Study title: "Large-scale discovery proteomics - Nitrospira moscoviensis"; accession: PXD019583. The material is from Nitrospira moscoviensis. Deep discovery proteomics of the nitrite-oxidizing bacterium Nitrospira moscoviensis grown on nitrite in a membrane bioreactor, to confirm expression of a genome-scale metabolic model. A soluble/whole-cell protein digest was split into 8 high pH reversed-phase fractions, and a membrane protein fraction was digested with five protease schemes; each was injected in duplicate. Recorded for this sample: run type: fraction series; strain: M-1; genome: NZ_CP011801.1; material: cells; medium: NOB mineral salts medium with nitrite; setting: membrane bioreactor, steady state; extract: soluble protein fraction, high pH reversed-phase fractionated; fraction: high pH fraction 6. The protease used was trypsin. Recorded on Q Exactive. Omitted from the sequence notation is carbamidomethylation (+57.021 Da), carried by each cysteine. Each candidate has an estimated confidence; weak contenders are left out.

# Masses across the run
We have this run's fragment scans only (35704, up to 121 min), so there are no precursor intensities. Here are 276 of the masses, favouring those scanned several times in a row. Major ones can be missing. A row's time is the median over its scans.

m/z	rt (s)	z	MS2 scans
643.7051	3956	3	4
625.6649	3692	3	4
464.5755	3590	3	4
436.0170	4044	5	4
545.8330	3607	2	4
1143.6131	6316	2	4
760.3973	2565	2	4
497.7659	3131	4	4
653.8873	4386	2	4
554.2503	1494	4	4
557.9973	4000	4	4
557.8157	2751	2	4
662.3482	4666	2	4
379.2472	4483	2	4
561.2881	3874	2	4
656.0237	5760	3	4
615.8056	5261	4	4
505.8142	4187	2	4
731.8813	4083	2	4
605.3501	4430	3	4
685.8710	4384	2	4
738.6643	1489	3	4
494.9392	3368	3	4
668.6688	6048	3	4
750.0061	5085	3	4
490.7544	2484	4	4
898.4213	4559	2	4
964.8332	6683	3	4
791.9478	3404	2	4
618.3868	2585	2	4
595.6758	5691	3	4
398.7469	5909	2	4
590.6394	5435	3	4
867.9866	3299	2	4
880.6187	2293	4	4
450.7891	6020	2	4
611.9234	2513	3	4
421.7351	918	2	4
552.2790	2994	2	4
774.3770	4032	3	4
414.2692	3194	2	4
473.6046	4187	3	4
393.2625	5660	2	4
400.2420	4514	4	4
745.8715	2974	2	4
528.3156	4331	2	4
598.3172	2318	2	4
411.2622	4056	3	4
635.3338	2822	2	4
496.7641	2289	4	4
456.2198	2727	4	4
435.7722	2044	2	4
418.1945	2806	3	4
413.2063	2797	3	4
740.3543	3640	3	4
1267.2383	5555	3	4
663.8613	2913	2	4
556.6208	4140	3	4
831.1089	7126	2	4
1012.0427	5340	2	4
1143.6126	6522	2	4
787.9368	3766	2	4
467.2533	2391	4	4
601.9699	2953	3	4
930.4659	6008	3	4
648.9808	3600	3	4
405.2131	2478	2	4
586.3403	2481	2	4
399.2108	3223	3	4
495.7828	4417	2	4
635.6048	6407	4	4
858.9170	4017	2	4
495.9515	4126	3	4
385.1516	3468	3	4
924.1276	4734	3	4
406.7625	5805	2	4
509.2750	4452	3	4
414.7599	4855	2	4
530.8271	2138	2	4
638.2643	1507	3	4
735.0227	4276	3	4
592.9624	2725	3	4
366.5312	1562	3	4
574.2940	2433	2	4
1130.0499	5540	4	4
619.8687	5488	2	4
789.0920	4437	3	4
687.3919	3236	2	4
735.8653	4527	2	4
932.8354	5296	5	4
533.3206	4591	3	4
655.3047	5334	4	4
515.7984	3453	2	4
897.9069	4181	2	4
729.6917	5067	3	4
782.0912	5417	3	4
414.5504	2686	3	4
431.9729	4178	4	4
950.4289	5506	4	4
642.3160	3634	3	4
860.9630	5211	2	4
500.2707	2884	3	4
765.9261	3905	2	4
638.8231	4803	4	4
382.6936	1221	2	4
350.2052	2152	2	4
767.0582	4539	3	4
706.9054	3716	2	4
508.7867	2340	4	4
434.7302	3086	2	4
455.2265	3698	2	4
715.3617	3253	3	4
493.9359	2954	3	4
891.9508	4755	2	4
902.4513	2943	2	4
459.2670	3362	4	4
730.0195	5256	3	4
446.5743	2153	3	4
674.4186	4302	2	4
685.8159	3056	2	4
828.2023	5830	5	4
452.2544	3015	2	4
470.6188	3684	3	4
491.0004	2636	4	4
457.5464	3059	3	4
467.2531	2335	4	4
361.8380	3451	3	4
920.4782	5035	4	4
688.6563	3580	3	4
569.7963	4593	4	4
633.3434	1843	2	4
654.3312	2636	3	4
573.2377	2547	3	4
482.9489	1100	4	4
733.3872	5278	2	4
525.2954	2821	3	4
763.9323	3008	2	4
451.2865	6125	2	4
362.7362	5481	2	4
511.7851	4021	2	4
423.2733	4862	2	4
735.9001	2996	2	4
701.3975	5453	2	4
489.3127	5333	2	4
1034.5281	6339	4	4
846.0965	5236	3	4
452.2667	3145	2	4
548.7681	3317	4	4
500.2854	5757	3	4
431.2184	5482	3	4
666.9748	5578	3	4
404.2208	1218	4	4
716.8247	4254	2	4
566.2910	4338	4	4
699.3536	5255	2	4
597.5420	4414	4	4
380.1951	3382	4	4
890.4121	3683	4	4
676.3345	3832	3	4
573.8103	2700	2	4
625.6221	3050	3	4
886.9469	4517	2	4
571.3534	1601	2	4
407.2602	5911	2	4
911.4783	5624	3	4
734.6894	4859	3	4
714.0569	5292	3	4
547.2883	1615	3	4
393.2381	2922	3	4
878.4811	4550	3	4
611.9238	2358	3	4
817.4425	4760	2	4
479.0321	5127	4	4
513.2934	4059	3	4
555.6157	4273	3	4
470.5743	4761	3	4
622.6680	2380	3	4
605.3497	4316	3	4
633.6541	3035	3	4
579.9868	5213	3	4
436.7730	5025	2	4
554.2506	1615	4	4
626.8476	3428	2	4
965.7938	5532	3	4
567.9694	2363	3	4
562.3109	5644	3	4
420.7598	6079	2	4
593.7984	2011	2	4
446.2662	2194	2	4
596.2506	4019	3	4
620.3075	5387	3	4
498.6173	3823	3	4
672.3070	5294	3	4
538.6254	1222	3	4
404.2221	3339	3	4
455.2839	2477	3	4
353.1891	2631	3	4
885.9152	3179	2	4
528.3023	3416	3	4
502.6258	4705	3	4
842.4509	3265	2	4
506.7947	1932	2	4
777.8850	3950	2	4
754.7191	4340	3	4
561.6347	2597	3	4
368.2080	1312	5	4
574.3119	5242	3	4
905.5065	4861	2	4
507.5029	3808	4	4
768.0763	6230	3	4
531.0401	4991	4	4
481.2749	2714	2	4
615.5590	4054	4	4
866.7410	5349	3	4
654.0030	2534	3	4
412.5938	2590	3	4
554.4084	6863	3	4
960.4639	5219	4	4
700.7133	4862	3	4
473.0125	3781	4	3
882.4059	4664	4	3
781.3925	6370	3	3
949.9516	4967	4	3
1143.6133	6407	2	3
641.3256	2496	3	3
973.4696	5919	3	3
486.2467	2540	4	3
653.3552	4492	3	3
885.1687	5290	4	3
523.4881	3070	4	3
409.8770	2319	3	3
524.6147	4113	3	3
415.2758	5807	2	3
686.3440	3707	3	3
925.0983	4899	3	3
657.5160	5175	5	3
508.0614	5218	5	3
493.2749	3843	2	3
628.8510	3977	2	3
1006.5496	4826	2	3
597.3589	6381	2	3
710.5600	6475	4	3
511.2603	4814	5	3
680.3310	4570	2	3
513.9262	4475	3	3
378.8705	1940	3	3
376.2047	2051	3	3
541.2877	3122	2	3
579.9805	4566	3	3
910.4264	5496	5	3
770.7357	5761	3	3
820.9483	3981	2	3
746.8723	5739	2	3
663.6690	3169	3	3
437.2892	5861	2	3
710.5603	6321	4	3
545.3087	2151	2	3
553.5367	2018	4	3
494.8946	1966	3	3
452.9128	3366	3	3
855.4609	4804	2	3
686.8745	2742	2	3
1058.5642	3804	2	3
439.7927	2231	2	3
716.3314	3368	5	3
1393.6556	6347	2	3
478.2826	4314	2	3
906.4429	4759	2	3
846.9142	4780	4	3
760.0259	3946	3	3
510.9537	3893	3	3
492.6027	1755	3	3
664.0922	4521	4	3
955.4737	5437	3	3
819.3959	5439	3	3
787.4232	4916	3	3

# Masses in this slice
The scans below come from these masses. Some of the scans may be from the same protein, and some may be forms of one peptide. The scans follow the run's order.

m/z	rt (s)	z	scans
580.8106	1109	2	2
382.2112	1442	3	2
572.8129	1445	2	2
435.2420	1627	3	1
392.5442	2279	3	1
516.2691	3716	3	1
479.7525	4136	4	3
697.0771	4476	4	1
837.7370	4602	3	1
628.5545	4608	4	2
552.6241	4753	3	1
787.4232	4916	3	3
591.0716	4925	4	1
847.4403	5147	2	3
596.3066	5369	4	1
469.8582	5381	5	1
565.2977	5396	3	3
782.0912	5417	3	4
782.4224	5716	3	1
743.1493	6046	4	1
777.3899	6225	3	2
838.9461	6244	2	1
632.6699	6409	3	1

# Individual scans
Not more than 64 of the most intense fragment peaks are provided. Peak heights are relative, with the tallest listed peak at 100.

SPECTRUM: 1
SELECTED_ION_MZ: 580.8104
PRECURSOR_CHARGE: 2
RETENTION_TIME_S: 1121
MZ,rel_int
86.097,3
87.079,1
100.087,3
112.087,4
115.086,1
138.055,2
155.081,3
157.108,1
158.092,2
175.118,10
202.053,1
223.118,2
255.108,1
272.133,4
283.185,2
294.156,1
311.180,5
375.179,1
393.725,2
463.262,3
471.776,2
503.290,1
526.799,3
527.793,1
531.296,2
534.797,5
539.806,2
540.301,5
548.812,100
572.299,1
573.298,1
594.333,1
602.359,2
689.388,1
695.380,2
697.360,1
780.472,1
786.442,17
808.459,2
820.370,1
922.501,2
Rank 1: AM[+15.9949]RPSVTLNR, 0.99
Fragment annotation: 175.118 (y1) | 503.290 (y4) | 602.359 (y5) | 689.388 (y6) | 786.442 (y7) | 393.725 (y7++) | 471.776 (y8++) | 375.179 (b3) | 157.108 (y1-H2O) | 158.092 (y1-NH3) | 272.133 (y2-NH3) | 463.262 (y8-NH3++) | 155.081 (b2-CH4SO) | 311.180 (b3-CH4SO) | 594.333 (b6-CH4SO) | 695.380 (b7-CH4SO) | 808.459 (b8-CH4SO) | 922.501 (b9-CH4SO) | 548.812 (prec-CH4SO++) | 572.299 (prec-NH3++) | 86.097 (imm(L/I)) | 112.087 (imm(R-NH3))

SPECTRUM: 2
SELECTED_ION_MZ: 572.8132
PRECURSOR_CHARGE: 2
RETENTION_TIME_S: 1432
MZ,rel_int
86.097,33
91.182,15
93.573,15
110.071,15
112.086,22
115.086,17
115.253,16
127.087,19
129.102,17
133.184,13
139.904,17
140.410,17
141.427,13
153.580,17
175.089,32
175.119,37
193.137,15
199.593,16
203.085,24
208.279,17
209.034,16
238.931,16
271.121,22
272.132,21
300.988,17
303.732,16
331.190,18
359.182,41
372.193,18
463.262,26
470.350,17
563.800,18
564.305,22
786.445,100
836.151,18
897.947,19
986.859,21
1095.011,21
Relative to scan 1, the neutral mass is about 15.99 Da lighter. Recurring here: scan 1's y1 and y7. Shifted by that mass: scan 1's b3 to 359.182.
Rank 1: AMRPSVTLNR, 0.90
Fragment annotation: 175.119 (y1) | 786.445 (y7) | 203.085 (b2) | 359.182 (b3) | 372.193 (b7++) | 272.132 (y2-NH3) | 463.262 (y8-NH3++) | 175.089 (a2) | 331.190 (a3) | 564.305 (prec-NH3++) | 86.097 (imm(L/I)) | 112.086 (imm(R-NH3))

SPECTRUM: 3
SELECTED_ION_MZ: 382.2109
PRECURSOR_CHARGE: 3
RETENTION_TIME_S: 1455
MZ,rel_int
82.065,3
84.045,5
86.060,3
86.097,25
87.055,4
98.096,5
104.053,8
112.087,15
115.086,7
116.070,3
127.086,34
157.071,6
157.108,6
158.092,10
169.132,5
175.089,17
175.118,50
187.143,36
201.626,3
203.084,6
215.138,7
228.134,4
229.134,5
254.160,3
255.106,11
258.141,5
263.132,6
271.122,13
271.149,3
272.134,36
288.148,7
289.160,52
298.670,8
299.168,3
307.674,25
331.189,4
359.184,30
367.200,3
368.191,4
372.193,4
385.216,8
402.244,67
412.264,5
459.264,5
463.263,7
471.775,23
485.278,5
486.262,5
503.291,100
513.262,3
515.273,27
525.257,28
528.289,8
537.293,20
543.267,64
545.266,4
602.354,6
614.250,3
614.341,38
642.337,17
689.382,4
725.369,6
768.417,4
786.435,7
Same neutral mass as scan 2, in a different charge state and at about the same time. Shared peaks include scan 2's b2, b3, b7++, y1 and y7.
Rank 1: AMRPSVTLNR, 0.99
Fragment annotation: 175.118 (y1) | 289.160 (y2) | 402.244 (y3) | 201.626 (y3++) | 503.291 (y4) | 602.354 (y5) | 689.382 (y6) | 786.435 (y7) | 471.775 (y8++) | 537.293 (y9++) | 203.084 (b2) | 359.184 (b3) | 543.267 (b5) | 272.134 (b5++) | 642.337 (b6) | 372.193 (b7++) | 157.108 (y1-H2O) | 158.092 (y1-NH3) | 271.149 (y2-H2O) | 385.216 (y3-NH3) | 485.278 (y4-H2O) | 486.262 (y4-NH3) | 463.263 (y8-NH3++) | 528.289 (y9-H2O++) | 525.257 (b5-H2O) | 263.132 (b5-H2O++) | 725.369 (b7-H2O) | 175.089 (a2) | 331.189 (a3) | 515.273 (a5) | 614.341 (a6) | 187.143 (internal TL-CO) | 215.138 (internal TL) | 228.134 (internal LN) | 254.160 (internal RP) | 288.148 (internal MR) | 86.097 (imm(L/I)) | 87.055 (imm(N)) | 104.053 (imm(M)) | 112.087 (imm(R-NH3))

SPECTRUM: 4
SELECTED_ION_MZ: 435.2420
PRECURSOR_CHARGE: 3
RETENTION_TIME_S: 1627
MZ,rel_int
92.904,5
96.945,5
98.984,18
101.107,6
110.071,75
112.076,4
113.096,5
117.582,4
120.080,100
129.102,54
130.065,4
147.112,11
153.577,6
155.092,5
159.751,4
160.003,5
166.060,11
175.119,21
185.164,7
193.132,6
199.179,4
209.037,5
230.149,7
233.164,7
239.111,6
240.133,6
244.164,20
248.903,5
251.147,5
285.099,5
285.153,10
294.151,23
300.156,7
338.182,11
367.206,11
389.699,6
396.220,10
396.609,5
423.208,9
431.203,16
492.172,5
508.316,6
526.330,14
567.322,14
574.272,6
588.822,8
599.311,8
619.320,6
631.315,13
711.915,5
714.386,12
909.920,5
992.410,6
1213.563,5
Rank 1: KQGVLFSLHM[+15.9949]K, 0.99
Fragment annotation: 147.112 (y1) | 294.151 (y2) | 431.203 (y3) | 631.315 (y5) | 389.699 (y6++) | 526.330 (b5) | 129.102 (y1-H2O) | 230.149 (y2-CH4SO) | 367.206 (y3-CH4SO) | 567.322 (y5-CH4SO) | 714.386 (y6-CH4SO) | 240.133 (b2-NH3) | 120.080 (b2-H2O++) | 396.220 (b4-NH3) | 508.316 (b5-H2O) | 101.107 (a1) | 251.147 (internal LH) | 285.099 (internal HM[+15.9949]) | 285.153 (internal QGV) | 338.182 (internal SLH) | 110.071 (imm(H))

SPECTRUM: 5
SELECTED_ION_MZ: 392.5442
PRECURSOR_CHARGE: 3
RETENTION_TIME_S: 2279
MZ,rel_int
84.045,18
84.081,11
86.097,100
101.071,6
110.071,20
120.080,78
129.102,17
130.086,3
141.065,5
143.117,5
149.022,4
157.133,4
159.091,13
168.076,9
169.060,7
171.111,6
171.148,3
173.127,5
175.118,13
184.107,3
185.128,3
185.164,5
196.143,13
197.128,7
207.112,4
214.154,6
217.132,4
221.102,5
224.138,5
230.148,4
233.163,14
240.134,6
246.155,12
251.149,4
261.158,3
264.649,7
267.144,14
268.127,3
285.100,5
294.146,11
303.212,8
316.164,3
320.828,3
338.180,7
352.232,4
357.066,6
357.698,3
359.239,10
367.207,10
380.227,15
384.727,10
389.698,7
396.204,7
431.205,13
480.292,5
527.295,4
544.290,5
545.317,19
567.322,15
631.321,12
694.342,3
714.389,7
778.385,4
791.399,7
Compared with scan 4, this peptide measures about 128.09 Da lighter. Shared peaks include that scan's y2, y3, y5 and y6++.
Rank 1: QGVLFSLHM[+15.9949]K, 0.99
Fragment annotation: 294.146 (y2) | 431.205 (y3) | 544.290 (y4) | 631.321 (y5) | 316.164 (y5++) | 778.385 (y6) | 389.698 (y6++) | 129.102 (y1-H2O) | 130.086 (y1-NH3) | 230.148 (y2-CH4SO) | 367.207 (y3-CH4SO) | 480.292 (y4-CH4SO) | 567.322 (y5-CH4SO) | 714.389 (y6-CH4SO) | 357.698 (y6-CH4SO++) | 168.076 (b2-H2O) | 169.060 (b2-NH3) | 267.144 (b3-H2O) | 268.127 (b3-NH3) | 380.227 (b4-H2O) | 527.295 (b5-H2O) | 101.071 (a1) | 233.163 (internal LF-CO) | 251.149 (internal LH) | 261.158 (internal LF) | 285.100 (internal HM[+15.9949]) | 338.180 (internal SLH) | 84.045 (imm(Q-NH3)) | 84.081 (imm(K-NH3)) | 86.097 (imm(L/I)) | 110.071 (imm(H)) | 120.080 (imm(F))

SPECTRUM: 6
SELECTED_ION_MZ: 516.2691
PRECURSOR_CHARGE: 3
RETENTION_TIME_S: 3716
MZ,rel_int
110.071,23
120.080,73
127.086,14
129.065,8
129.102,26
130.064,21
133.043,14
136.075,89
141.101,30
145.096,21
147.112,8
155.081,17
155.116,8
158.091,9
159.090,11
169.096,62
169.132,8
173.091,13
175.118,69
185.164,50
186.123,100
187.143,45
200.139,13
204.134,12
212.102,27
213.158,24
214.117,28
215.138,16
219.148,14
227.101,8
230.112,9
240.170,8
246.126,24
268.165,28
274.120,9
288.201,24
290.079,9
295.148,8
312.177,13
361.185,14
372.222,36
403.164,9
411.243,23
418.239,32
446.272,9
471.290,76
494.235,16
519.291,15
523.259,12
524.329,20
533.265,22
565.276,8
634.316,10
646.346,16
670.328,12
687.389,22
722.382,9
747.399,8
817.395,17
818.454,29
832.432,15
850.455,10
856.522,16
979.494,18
Rank 1: ATGAPAVFWLN[+0.9840]KDR, 0.99
Fragment annotation: 175.118 (y1) | 418.239 (y3) | 533.265 (y4) | 646.346 (y5) | 832.432 (y6) | 979.494 (y7) | 173.091 (b2) | 230.112 (b3) | 158.091 (y1-NH3) | 155.081 (b2-H2O) | 212.102 (b3-H2O) | 145.096 (a2) | 268.165 (internal PAV) | 120.080 (imm(F)) | 159.090 (imm(W))

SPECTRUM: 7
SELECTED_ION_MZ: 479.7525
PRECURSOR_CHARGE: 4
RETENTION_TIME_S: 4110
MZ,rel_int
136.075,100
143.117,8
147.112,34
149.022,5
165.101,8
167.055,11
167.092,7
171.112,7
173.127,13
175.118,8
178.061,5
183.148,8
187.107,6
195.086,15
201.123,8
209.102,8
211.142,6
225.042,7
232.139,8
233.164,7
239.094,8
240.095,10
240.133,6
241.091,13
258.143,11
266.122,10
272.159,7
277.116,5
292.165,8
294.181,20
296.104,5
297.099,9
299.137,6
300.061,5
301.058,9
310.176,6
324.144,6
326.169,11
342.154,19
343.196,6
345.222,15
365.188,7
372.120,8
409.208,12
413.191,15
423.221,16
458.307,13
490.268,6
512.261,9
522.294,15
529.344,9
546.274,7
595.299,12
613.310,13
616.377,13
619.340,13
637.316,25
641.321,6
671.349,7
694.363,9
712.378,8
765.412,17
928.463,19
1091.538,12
Rank 1: IFGHAVTVYYKDVFEK, 0.90
Fragment annotation: 147.112 (y1) | 423.221 (y3) | 522.294 (y4) | 637.316 (y5) | 765.412 (y6) | 928.463 (y7) | 1091.538 (y8) | 546.274 (y8++) | 258.143 (y2-H2O) | 233.164 (a2) | 266.122 (internal GHA) | 272.159 (internal AVT) | 342.154 (internal FGH) | 343.196 (internal KDV) | 413.191 (internal FGHA) | 136.075 (imm(Y))

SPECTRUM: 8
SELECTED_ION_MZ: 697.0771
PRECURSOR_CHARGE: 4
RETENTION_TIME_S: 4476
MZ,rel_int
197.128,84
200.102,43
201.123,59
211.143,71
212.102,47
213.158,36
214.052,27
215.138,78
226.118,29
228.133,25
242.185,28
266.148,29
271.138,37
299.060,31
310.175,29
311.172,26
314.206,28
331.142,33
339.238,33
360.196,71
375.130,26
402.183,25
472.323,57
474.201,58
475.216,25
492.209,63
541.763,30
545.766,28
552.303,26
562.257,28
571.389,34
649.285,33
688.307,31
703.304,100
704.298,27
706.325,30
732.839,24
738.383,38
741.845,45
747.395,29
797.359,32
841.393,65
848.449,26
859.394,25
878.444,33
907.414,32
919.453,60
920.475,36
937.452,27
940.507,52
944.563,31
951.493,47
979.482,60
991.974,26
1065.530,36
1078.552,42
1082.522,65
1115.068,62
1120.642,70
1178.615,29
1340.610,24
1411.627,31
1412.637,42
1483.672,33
Rank 1: TM[+15.9949]GSVPNVGLMAQAAEEYGSHDKTFK selected as M+1, 0.90
Fragment annotation: 919.453 (y8) | 1082.522 (y9) | 541.763 (y9++) | 1340.610 (y11) | 1411.627 (y12) | 706.325 (y12++) | 741.845 (y13++) | 841.393 (y15++) | 991.974 (y18++) | 492.209 (b5) | 703.304 (b7) | 859.394 (b9) | 797.359 (b23+++) | 732.839 (y13-H2O++) | 375.130 (b4-H2O) | 474.201 (b5-H2O) | 271.138 (internal NVG) | 311.172 (internal VPN) | 331.142 (internal MAQ) | 1412.637 (y12 M+1)

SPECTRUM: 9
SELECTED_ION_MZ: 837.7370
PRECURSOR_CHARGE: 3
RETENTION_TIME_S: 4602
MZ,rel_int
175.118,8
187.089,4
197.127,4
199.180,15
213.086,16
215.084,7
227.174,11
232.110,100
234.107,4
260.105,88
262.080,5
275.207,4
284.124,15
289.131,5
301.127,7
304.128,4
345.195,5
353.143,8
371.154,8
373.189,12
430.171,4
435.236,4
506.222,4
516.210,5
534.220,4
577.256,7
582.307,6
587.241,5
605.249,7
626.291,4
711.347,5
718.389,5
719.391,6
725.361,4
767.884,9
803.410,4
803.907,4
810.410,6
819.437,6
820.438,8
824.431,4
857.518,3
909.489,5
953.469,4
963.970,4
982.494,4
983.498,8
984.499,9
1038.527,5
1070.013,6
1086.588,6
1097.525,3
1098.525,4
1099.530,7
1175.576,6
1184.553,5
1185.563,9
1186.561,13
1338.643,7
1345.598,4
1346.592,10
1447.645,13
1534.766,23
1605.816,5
Rank 1: CVIPDASYAPVYHEVVEFCKK, 0.99
Fragment annotation: 275.207 (y2) | 435.236 (y3) | 582.307 (y4) | 711.347 (y5) | 810.410 (y6) | 909.489 (y7) | 1038.527 (y8) | 1175.576 (y9) | 1338.643 (y10) | 1534.766 (y12) | 767.884 (y12++) | 1605.816 (y13) | 803.410 (y13++) | 963.970 (y16++) | 1070.013 (y18++) | 260.105 (b2) | 373.189 (b3) | 232.110 (a2) | 345.195 (a3) | 197.127 (internal PV) | 213.086 (internal PD) | 284.124 (internal PDA) | 289.131 (internal CK) | 301.127 (internal YH) | 371.154 (internal PDAS) | 430.171 (internal YHE) | 534.220 (internal PDASY) | 626.291 (internal PVYHE) | 725.361 (internal PVYHEV) | 803.907 (y13++ M+1)
Probably co-isolated: LLTCSDYTGLEIMR/2 at m/z 836.41, with 175.118 (y1) | 227.174 (b2) | 718.389 (y6) | 819.437 (y7) | 982.494 (y8) | 1097.525 (y9) | 1184.553 (y10)

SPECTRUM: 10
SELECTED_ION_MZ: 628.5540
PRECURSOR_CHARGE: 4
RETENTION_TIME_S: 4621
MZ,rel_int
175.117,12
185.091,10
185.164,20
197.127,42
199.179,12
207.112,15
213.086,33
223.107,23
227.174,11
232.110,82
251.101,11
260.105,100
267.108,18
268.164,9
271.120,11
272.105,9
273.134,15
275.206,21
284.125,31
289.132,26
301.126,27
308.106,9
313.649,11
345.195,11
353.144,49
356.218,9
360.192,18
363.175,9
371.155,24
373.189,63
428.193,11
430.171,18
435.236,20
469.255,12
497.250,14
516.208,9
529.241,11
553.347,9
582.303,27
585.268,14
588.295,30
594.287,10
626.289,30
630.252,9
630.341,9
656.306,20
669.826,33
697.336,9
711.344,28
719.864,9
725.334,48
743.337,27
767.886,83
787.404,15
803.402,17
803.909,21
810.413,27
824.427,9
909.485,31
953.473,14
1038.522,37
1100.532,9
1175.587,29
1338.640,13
Same neutral mass as scan 9, in a different charge state and at about the same time. Shared peaks include scan 9's y5, y6, y7, y8, y9, y10, y12++ and y13++.
Rank 1: CVIPDASYAPVYHEVVEFCKK, 0.99
Fragment annotation: 275.206 (y2) | 435.236 (y3) | 582.303 (y4) | 711.344 (y5) | 810.413 (y6) | 909.485 (y7) | 1038.522 (y8) | 1175.587 (y9) | 588.295 (y9++) | 1338.640 (y10) | 669.826 (y10++) | 767.886 (y12++) | 803.402 (y13++) | 260.105 (b2) | 373.189 (b3) | 585.268 (b5) | 656.306 (b6) | 743.337 (b7) | 232.110 (a2) | 345.195 (a3) | 185.091 (internal PD-CO) | 197.127 (internal PV) | 213.086 (internal PD) | 223.107 (internal SY-CO) | 251.101 (internal SY) | 267.108 (internal HE) | 268.164 (internal APV) | 273.134 (internal YH-CO) | 284.125 (internal PDA) | 289.132 (internal CK) | 301.126 (internal YH) | 308.106 (internal FC) | 360.192 (internal PVY) | 371.155 (internal PDAS) | 430.171 (internal YHE) | 497.250 (internal PVYH) | 529.241 (internal VYHE) | 626.289 (internal PVYHE) | 803.909 (y13++ M+1)

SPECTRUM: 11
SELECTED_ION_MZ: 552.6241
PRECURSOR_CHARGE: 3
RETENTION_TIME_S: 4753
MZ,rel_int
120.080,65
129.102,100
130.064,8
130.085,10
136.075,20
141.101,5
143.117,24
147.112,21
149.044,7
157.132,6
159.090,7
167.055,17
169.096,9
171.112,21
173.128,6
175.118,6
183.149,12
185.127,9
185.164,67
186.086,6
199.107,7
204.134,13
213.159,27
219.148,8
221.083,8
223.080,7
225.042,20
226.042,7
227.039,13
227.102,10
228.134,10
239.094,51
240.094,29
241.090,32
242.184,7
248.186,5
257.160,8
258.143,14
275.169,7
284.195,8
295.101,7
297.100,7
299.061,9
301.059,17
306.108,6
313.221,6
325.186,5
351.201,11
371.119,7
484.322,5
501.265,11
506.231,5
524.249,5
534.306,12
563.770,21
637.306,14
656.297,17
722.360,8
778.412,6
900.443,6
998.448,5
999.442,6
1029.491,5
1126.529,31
Rank 1: VLAVFPEYLTPEQK with a sodium ion in place of a proton (+21.982 Da); the site is not settled, 0.90
Fragment annotation: 147.112 (y1) | 275.169 (y2) | 900.443 (y7) | 1029.491 (y8) | 1126.529 (y9) | 563.770 (y9++) | 637.306 (y10++) | 722.360 (y12++) | 213.159 (b2) | 284.195 (b3) | 129.102 (y1-H2O) | 130.085 (y1-NH3) | 257.160 (y2-H2O) | 258.143 (y2-NH3) | 185.164 (a2) | 120.080 (imm(F)) | 136.075 (imm(Y))

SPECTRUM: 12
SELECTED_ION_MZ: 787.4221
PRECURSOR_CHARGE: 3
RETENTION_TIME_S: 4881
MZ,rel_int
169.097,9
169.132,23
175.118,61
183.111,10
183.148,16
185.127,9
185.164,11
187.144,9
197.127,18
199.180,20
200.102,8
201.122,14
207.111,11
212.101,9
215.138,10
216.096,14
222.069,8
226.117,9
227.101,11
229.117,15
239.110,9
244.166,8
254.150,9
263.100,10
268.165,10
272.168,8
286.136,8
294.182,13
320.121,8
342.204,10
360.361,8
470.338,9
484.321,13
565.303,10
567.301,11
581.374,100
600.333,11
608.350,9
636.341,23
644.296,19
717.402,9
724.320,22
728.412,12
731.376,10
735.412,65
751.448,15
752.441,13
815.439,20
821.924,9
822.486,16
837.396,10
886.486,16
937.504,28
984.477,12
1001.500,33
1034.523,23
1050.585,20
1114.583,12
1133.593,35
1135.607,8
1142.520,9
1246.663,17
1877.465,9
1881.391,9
Rank 1: GITNLHVPSDVIIDASM[+15.9949]PPVIR, 0.99
Fragment annotation: 175.118 (y1) | 484.321 (y4) | 581.374 (y5) | 728.412 (y6) | 815.439 (y7) | 886.486 (y8) | 1001.500 (y9) | 1114.583 (y10) | 636.341 (b6) | 735.412 (b7) | 1034.523 (b10) | 1133.593 (b11) | 567.301 (b11++) | 1246.663 (b12) | 751.448 (y7-CH4SO) | 937.504 (y9-CH4SO) | 984.477 (y9-NH3) | 1050.585 (y10-CH4SO) | 254.150 (b3-H2O) | 717.402 (b7-H2O) | 244.166 (a3) | 608.350 (a6) | 169.132 (internal VP-CO) | 187.144 (internal IT-CO) | 197.127 (internal VP) | 201.122 (internal ID-CO) | 215.138 (internal IT) | 216.096 (internal TN) | 229.117 (internal ID) | 294.182 (internal PPV)

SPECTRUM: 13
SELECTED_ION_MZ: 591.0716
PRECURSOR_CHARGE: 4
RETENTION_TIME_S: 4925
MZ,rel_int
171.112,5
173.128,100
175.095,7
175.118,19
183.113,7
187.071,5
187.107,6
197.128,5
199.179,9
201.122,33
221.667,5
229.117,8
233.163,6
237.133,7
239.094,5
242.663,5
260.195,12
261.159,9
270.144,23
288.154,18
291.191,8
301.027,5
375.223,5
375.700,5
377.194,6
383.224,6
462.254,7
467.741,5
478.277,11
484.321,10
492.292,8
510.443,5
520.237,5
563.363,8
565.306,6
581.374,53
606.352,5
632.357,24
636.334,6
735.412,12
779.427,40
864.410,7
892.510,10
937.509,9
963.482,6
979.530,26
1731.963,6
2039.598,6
Rank 1: GITNLHVPSDVIIDASM[+15.9949]PPVIR selected as M+1, 0.90
Fragment annotation: 175.118 (y1) | 484.321 (y4) | 242.663 (y4++) | 581.374 (y5) | 291.191 (y5++) | 171.112 (b2) | 735.412 (b7) | 937.509 (y9-CH4SO)

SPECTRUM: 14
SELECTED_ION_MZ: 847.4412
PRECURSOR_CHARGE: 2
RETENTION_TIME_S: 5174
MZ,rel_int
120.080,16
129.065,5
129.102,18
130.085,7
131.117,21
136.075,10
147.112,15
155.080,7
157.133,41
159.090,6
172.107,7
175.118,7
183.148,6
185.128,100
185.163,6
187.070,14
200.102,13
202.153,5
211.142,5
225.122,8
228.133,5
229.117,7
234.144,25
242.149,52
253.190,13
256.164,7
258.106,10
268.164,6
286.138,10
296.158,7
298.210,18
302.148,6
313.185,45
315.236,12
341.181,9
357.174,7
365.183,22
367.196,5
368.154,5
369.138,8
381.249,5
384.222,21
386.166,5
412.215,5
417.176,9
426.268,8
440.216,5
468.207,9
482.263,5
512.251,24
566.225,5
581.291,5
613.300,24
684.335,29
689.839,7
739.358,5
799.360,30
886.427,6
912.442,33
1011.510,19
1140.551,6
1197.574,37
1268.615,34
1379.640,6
Rank 1: IALQAGEVIDATFMSK, 0.99
Fragment annotation: 147.112 (y1) | 234.144 (y2) | 365.183 (y3) | 512.251 (y4) | 613.300 (y5) | 684.335 (y6) | 799.360 (y7) | 912.442 (y8) | 1011.510 (y9) | 1140.551 (y10) | 1197.574 (y11) | 1268.615 (y12) | 185.128 (b2) | 298.210 (b3) | 426.268 (b4) | 129.102 (y1-H2O) | 130.085 (y1-NH3) | 1379.640 (y13-NH3) | 689.839 (y13-H2O++) | 157.133 (a2) | 129.065 (internal AG) | 172.107 (internal QA-CO) | 187.070 (internal GE) | 200.102 (internal QA) | 229.117 (internal EV) | 242.149 (internal LQ) | 258.106 (internal AGE) | 286.138 (internal GEV) | 313.185 (internal ALQ) | 357.174 (internal AGEV) | 384.222 (internal ALQA) | 386.166 (internal QAGE) | 120.080 (imm(F))

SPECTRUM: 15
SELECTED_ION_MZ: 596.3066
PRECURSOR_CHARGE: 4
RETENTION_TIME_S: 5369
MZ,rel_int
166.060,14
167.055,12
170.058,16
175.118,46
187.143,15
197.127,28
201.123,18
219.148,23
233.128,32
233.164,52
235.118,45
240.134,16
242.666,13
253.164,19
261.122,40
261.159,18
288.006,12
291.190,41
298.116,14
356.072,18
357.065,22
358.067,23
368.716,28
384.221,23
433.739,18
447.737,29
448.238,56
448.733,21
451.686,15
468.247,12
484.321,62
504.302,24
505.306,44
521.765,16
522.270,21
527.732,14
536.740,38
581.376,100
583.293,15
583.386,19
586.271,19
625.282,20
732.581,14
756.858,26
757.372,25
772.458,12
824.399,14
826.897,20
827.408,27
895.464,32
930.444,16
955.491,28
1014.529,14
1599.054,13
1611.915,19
Rank 1: GITNLHVPSDVIIDASMPPVIR plus a calcium ion in place of two protons (+37.947 Da), site not determined, 0.40
Fragment annotation: 175.118 (y1) | 484.321 (y4) | 242.666 (y4++) | 581.376 (y5) | 291.190 (y5++) | 824.399 (y15++) | 536.740 (b10++) | 586.271 (b11++) | 756.858 (b14++) | 527.732 (b10-H2O++) | 826.897 (b16-H2O++) | 827.408 (b16-NH3++)

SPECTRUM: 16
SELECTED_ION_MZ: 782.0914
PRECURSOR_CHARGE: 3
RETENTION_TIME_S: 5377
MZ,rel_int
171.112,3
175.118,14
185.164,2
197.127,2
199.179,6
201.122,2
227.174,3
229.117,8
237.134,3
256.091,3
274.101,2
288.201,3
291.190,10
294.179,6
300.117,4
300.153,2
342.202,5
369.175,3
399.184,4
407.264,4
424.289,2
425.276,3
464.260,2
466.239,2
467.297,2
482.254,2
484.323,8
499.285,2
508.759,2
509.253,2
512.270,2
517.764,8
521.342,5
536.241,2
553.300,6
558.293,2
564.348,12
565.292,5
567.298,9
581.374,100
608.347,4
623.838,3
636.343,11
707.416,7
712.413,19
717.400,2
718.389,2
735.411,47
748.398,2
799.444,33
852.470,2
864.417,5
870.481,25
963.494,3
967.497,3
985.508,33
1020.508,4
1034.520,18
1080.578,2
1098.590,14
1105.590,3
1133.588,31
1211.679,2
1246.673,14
Against scan 12, this peptide measures about 15.99 Da lighter. The peaks in common include that scan's b7, b10, b11, b11++, b12, y1, y4 and y5. Shifted by that mass: that scan's y6 to 712.413, y7 to 799.444, y8 to 870.481, y9 to 985.508, y10 to 1098.590.
Rank 1: GITNLHVPSDVIIDASMPPVIR, 0.99
Fragment annotation: 175.118 (y1) | 288.201 (y2) | 484.323 (y4) | 581.374 (y5) | 291.190 (y5++) | 712.413 (y6) | 799.444 (y7) | 870.481 (y8) | 985.508 (y9) | 1098.590 (y10) | 1211.679 (y11) | 171.112 (b2) | 499.285 (b5) | 636.343 (b6) | 735.411 (b7) | 1034.520 (b10) | 517.764 (b10++) | 1133.588 (b11) | 567.298 (b11++) | 1246.673 (b12) | 623.838 (b12++) | 467.297 (y4-NH3) | 564.348 (y5-NH3) | 852.470 (y8-H2O) | 967.497 (y9-H2O) | 1080.578 (y10-H2O) | 369.175 (b4-NH3) | 482.254 (b5-NH3) | 717.400 (b7-H2O) | 718.389 (b7-NH3) | 508.759 (b10-H2O++) | 509.253 (b10-NH3++) | 558.293 (b11-H2O++) | 608.347 (a6) | 707.416 (a7) | 1105.590 (a11) | 197.127 (internal VP) | 199.179 (internal II-CO) | 201.122 (internal ID-CO) | 227.174 (internal II) | 229.117 (internal ID) | 237.134 (internal HV) | 256.091 (internal DAS-H2O) | 274.101 (internal DAS) | 294.179 (internal PPV) | 300.117 (internal PSD) | 300.153 (internal IDA) | 342.202 (internal IID) | 399.184 (internal VPSD) | 407.264 (internal PPVI) | 464.260 (internal NLHV) | 466.239 (internal TNLH) | 512.270 (internal PSDVI)

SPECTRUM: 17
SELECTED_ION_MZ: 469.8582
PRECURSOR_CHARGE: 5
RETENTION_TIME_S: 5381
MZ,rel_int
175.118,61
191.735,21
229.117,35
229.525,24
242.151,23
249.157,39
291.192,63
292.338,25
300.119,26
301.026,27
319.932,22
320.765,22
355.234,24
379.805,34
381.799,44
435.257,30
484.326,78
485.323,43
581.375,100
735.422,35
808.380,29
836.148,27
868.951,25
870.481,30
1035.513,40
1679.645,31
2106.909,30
Rank 1: GITNLHVPSDVIIDASMPPVIR selected as M+1, 0.60
Fragment annotation: 175.118 (y1) | 484.326 (y4) | 581.375 (y5) | 291.192 (y5++) | 870.481 (y8) | 735.422 (b7) | 300.119 (internal PSD)

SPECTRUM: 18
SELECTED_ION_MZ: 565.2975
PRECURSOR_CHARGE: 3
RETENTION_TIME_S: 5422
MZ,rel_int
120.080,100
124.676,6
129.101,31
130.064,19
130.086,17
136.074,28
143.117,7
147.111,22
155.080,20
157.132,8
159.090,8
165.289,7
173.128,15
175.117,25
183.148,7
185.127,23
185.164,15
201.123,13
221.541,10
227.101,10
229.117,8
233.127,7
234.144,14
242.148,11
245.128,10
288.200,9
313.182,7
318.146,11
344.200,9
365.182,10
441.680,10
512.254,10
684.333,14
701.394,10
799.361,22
The same neutral mass as scan 14, at another charge, but 4 min later. The peaks in common include scan 14's b2, y1, y2, y3, y4, y6 and y7.
Rank 1: IALQAGEVIDATFMSK, 0.90
Fragment annotation: 147.111 (y1) | 234.144 (y2) | 365.182 (y3) | 512.254 (y4) | 684.333 (y6) | 799.361 (y7) | 185.127 (b2) | 129.101 (y1-H2O) | 130.086 (y1-NH3) | 157.132 (a2) | 201.123 (internal EV-CO) | 229.117 (internal EV) | 242.148 (internal LQ) | 120.080 (imm(F))

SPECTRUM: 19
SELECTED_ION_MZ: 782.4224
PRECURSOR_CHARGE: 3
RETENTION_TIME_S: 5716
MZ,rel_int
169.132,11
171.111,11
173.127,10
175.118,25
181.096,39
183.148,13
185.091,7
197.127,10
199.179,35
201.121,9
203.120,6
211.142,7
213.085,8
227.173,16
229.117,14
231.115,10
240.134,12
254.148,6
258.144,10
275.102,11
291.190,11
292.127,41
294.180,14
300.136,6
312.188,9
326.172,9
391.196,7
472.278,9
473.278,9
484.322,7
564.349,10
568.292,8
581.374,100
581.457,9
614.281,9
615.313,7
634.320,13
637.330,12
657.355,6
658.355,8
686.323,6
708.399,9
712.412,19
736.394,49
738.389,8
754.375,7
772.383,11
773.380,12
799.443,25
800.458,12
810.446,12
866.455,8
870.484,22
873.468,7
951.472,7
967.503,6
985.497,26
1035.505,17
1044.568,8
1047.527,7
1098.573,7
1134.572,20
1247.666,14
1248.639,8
Compared with scan 16, the neutral mass is about 0.99 Da heavier. Recurring here: scan 16's y1, y4, y5, y5++, y6, y7, y8 and y9. Shifted by that mass: that scan's b6 to 637.330, b7 to 736.394, b10 to 1035.505, b11 to 1134.572, b12 to 1247.666.
Rank 1: GITN[+0.9840]LHVPSDVIIDASMPPVIR, 0.95
Fragment annotation: 175.118 (y1) | 484.322 (y4) | 581.374 (y5) | 291.190 (y5++) | 712.412 (y6) | 799.443 (y7) | 870.484 (y8) | 985.497 (y9) | 171.111 (b2) | 637.330 (b6) | 736.394 (b7) | 1035.505 (b10) | 1134.572 (b11) | 1247.666 (b12) | 738.389 (b14++) | 564.349 (y5-NH3) | 967.503 (y9-H2O) | 254.148 (b3-H2O) | 708.399 (a7) | 169.132 (internal VP-CO) | 185.091 (internal PS) | 197.127 (internal VP) | 199.179 (internal II-CO) | 201.121 (internal N[+0.9840]L-CO) | 227.173 (internal II) | 229.117 (internal N[+0.9840]L) | 294.180 (internal PPV)

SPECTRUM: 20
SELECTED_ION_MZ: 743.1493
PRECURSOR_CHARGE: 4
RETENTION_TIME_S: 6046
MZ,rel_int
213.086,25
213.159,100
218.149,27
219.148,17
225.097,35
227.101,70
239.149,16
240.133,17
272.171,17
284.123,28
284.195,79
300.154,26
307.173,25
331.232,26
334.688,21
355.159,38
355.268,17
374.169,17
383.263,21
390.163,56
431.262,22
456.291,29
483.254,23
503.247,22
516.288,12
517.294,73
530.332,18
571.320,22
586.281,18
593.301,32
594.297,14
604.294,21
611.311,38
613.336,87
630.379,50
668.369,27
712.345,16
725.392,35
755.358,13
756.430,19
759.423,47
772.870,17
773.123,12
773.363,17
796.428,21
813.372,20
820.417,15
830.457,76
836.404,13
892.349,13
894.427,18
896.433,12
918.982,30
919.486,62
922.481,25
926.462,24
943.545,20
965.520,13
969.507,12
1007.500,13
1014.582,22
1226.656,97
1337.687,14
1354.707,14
Rank 1: VLAVFPEYLTPEQKQPDALAELGELAK, 0.99
Fragment annotation: 218.149 (y2) | 331.232 (y3) | 517.294 (y5) | 630.379 (y6) | 759.423 (y7) | 830.457 (y8) | 943.545 (y9) | 1014.582 (y10) | 1226.656 (y12) | 1354.707 (y13) | 918.982 (y17++) | 969.507 (y18++) | 213.159 (b2) | 284.195 (b3) | 383.263 (b4) | 530.332 (b5) | 756.430 (b7) | 919.486 (b8) | 1337.687 (y13-NH3) | 355.268 (a4) | 213.086 (internal PD) | 227.101 (internal PE) | 284.123 (internal PDA) | 300.154 (internal DAL) | 355.159 (internal PEQ) | 374.169 (internal FPE) | 390.163 (internal PEY) | 431.262 (internal LAVF) | 483.254 (internal PEQK) | 503.247 (internal PEYL) | 604.294 (internal PEYLT) | 611.311 (internal PEQKQ)

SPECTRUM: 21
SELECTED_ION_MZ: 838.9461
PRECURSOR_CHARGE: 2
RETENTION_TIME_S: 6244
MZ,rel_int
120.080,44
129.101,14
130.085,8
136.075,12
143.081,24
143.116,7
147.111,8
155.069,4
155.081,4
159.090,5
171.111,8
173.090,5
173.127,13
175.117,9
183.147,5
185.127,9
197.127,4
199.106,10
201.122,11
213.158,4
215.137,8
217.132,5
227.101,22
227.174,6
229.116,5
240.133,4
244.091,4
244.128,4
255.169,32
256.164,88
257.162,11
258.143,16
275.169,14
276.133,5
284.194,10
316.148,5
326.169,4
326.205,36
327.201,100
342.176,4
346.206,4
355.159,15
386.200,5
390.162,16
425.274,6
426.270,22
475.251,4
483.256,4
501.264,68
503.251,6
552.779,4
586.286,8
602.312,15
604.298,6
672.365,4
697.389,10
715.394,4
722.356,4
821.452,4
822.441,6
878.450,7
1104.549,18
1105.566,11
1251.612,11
Rank 1: [+43.0058]-VLAVFPEYLTPEQK, 0.90
Fragment annotation: 147.111 (y1) | 275.169 (y2) | 501.264 (y4) | 602.312 (y5) | 715.394 (y6) | 878.450 (y7) | 1104.549 (y9) | 552.779 (y9++) | 1251.612 (y10) | 143.081 (b1) | 256.164 (b2) | 327.201 (b3) | 426.270 (b4) | 129.101 (y1-H2O) | 130.085 (y1-NH3) | 258.143 (y2-NH3) | 386.200 (y3-H2O) | 483.256 (y4-H2O) | 697.389 (y6-H2O) | 143.116 (internal AV-CO) | 171.111 (internal AV) | 185.127 (internal LA) | 197.127 (internal LT-H2O) | 199.106 (internal TP) | 215.137 (internal LT) | 227.101 (internal PE) | 284.194 (internal LAV) | 355.159 (internal PEQ) | 390.162 (internal PEY) | 475.251 (internal YLTP) | 604.298 (internal PEYLT) | 120.080 (imm(F)) | 136.075 (imm(Y))

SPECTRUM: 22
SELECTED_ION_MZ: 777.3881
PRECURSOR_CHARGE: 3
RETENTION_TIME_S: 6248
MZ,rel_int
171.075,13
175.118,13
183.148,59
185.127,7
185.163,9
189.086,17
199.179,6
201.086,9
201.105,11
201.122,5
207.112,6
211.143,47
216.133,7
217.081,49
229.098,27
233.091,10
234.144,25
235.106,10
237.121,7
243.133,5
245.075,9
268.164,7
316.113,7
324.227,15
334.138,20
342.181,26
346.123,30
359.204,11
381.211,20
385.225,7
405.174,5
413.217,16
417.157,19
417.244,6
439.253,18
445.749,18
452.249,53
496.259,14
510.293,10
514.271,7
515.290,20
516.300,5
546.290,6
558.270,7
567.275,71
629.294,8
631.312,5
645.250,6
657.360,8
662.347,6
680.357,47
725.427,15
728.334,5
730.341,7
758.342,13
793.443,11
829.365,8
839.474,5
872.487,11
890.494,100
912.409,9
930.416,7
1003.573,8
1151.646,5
Rank 1: TDEAPMLATYSFLPIIN[+0.9840]AFSK, 0.99
Fragment annotation: 234.144 (y2) | 381.211 (y3) | 452.249 (y4) | 567.275 (y5) | 680.357 (y6) | 793.443 (y7) | 890.494 (y8) | 445.749 (y8++) | 1003.573 (y9) | 217.081 (b2) | 346.123 (b3) | 417.157 (b4) | 645.250 (b6) | 758.342 (b7) | 829.365 (b8) | 930.416 (b9) | 216.133 (y2-H2O) | 662.347 (y6-H2O) | 872.487 (y8-H2O) | 912.409 (b9-H2O) | 189.086 (a2) | 730.341 (a7) | 183.148 (internal LP-CO) | 185.127 (internal LA) | 201.086 (internal EA) | 201.105 (internal PM-CO) | 207.112 (internal SF-CO) | 211.143 (internal LP) | 229.098 (internal PM) | 235.106 (internal SF) | 245.075 (internal DE) | 316.113 (internal DEA) | 324.227 (internal LPI) | 334.138 (internal N[+0.9840]AF) | 342.181 (internal PML) | 413.217 (internal APML) | 439.253 (internal PIIN[+0.9840]) | 657.360 (internal PIIN[+0.9840]AF)

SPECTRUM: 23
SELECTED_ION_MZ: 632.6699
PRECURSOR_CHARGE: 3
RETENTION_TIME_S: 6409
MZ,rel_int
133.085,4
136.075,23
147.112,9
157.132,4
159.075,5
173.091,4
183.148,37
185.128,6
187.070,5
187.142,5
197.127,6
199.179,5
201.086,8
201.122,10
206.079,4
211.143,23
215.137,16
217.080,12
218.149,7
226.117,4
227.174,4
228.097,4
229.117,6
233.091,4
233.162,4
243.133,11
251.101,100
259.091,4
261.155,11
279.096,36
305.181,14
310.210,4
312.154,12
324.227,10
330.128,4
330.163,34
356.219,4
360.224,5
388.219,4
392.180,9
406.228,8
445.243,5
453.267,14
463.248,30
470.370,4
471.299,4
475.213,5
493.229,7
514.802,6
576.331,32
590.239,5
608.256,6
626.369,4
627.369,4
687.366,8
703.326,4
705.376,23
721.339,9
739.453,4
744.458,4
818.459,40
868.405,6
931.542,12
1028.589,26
Rank 1: DYLTDLFPILEIGTSAK, 0.99
Fragment annotation: 147.112 (y1) | 218.149 (y2) | 305.181 (y3) | 406.228 (y4) | 463.248 (y5) | 576.331 (y6) | 705.376 (y7) | 818.459 (y8) | 931.542 (y9) | 1028.589 (y10) | 514.802 (y10++) | 279.096 (b2) | 392.180 (b3) | 493.229 (b4) | 608.256 (b5) | 721.339 (b6) | 868.405 (b7) | 201.122 (y2-NH3) | 388.219 (y4-H2O) | 445.243 (y5-H2O) | 687.366 (y7-H2O) | 475.213 (b4-H2O) | 590.239 (b5-H2O) | 703.326 (b6-H2O) | 251.101 (a2) | 159.075 (internal GT) | 183.148 (internal PI-CO) | 187.142 (internal LT-CO) | 197.127 (internal LT-H2O) | 199.179 (internal IL-CO) | 211.143 (internal PI) | 215.137 (internal LT) | 217.080 (internal TD) | 227.174 (internal IL) | 229.117 (internal DL) | 243.133 (internal LE) | 312.154 (internal LTD-H2O) | 324.227 (internal PIL) | 330.163 (internal LTD) | 356.219 (internal ILE) | 453.267 (internal PILE) | 136.075 (imm(Y))
Probably co-isolated: MGKPLVIIAEEVEGEALATLVVNK/4 at m/z 631.61, with 261.155 (y2) | 360.224 (y3) | 626.369 (b6) | 739.453 (b7) | 744.458 (y7)

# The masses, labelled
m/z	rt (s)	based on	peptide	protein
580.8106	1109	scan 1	AM[+15.9949]RPSVTLNR	idh
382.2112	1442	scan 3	AMRPSVTLNR	idh
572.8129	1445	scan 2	AMRPSVTLNR	idh
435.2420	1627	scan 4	KQGVLFSLHM[+15.9949]K	idh
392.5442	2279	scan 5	QGVLFSLHM[+15.9949]K	idh
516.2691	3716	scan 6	ATGAPAVFWLN[+0.9840]KDR	idh
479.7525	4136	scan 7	IFGHAVTVYYKDVFEK	idh
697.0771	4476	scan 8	TM[+15.9949]GSVPNVGLMAQAAEEYGSHDKTFK selected as M+1	idh
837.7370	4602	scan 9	CVIPDASYAPVYHEVVEFCKK	idh
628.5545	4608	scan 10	CVIPDASYAPVYHEVVEFCKK	idh
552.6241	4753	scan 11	VLAVFPEYLTPEQK with a sodium ion in place of a proton (+21.982 Da) (unlocalised)	idh
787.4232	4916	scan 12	GITNLHVPSDVIIDASM[+15.9949]PPVIR	idh
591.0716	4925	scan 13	GITNLHVPSDVIIDASM[+15.9949]PPVIR selected as M+1	idh
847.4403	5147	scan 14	IALQAGEVIDATFMSK	idh
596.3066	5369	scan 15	GITNLHVPSDVIIDASMPPVIR with a calcium ion in place of two protons (+37.947 Da); the site is not settled (only a guess)	idh, if the peptide is right
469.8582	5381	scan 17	GITNLHVPSDVIIDASMPPVIR selected as M+1 (uncertain)	idh, if the peptide is right
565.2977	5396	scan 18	IALQAGEVIDATFMSK	idh
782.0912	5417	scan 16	GITNLHVPSDVIIDASMPPVIR	idh
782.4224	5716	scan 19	GITN[+0.9840]LHVPSDVIIDASMPPVIR	idh
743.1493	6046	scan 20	VLAVFPEYLTPEQKQPDALAELGELAK	idh
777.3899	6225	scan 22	TDEAPMLATYSFLPIIN[+0.9840]AFSK	idh
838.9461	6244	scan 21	[+43.0058]-VLAVFPEYLTPEQK	idh
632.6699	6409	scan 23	DYLTDLFPILEIGTSAK	idh

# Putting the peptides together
- Scans 1, 2, 3, 4, 5, 6, 7, 8, 9, 10, 11, 12, 13, 14, 16, 18, 19, 20, 21, 22 and 23: 13 peptides of Isocitrate dehydrogenase [NADP] (idh, A0A0K2G8E9). These scans cover residues 12-32, 49-75, 215-230, 246-256, 267-282, 338-359, 376-396, 404-429, 480-493, 549-565 and 727-736 of its 743 residues. Scans 15 and 17 may belong here too.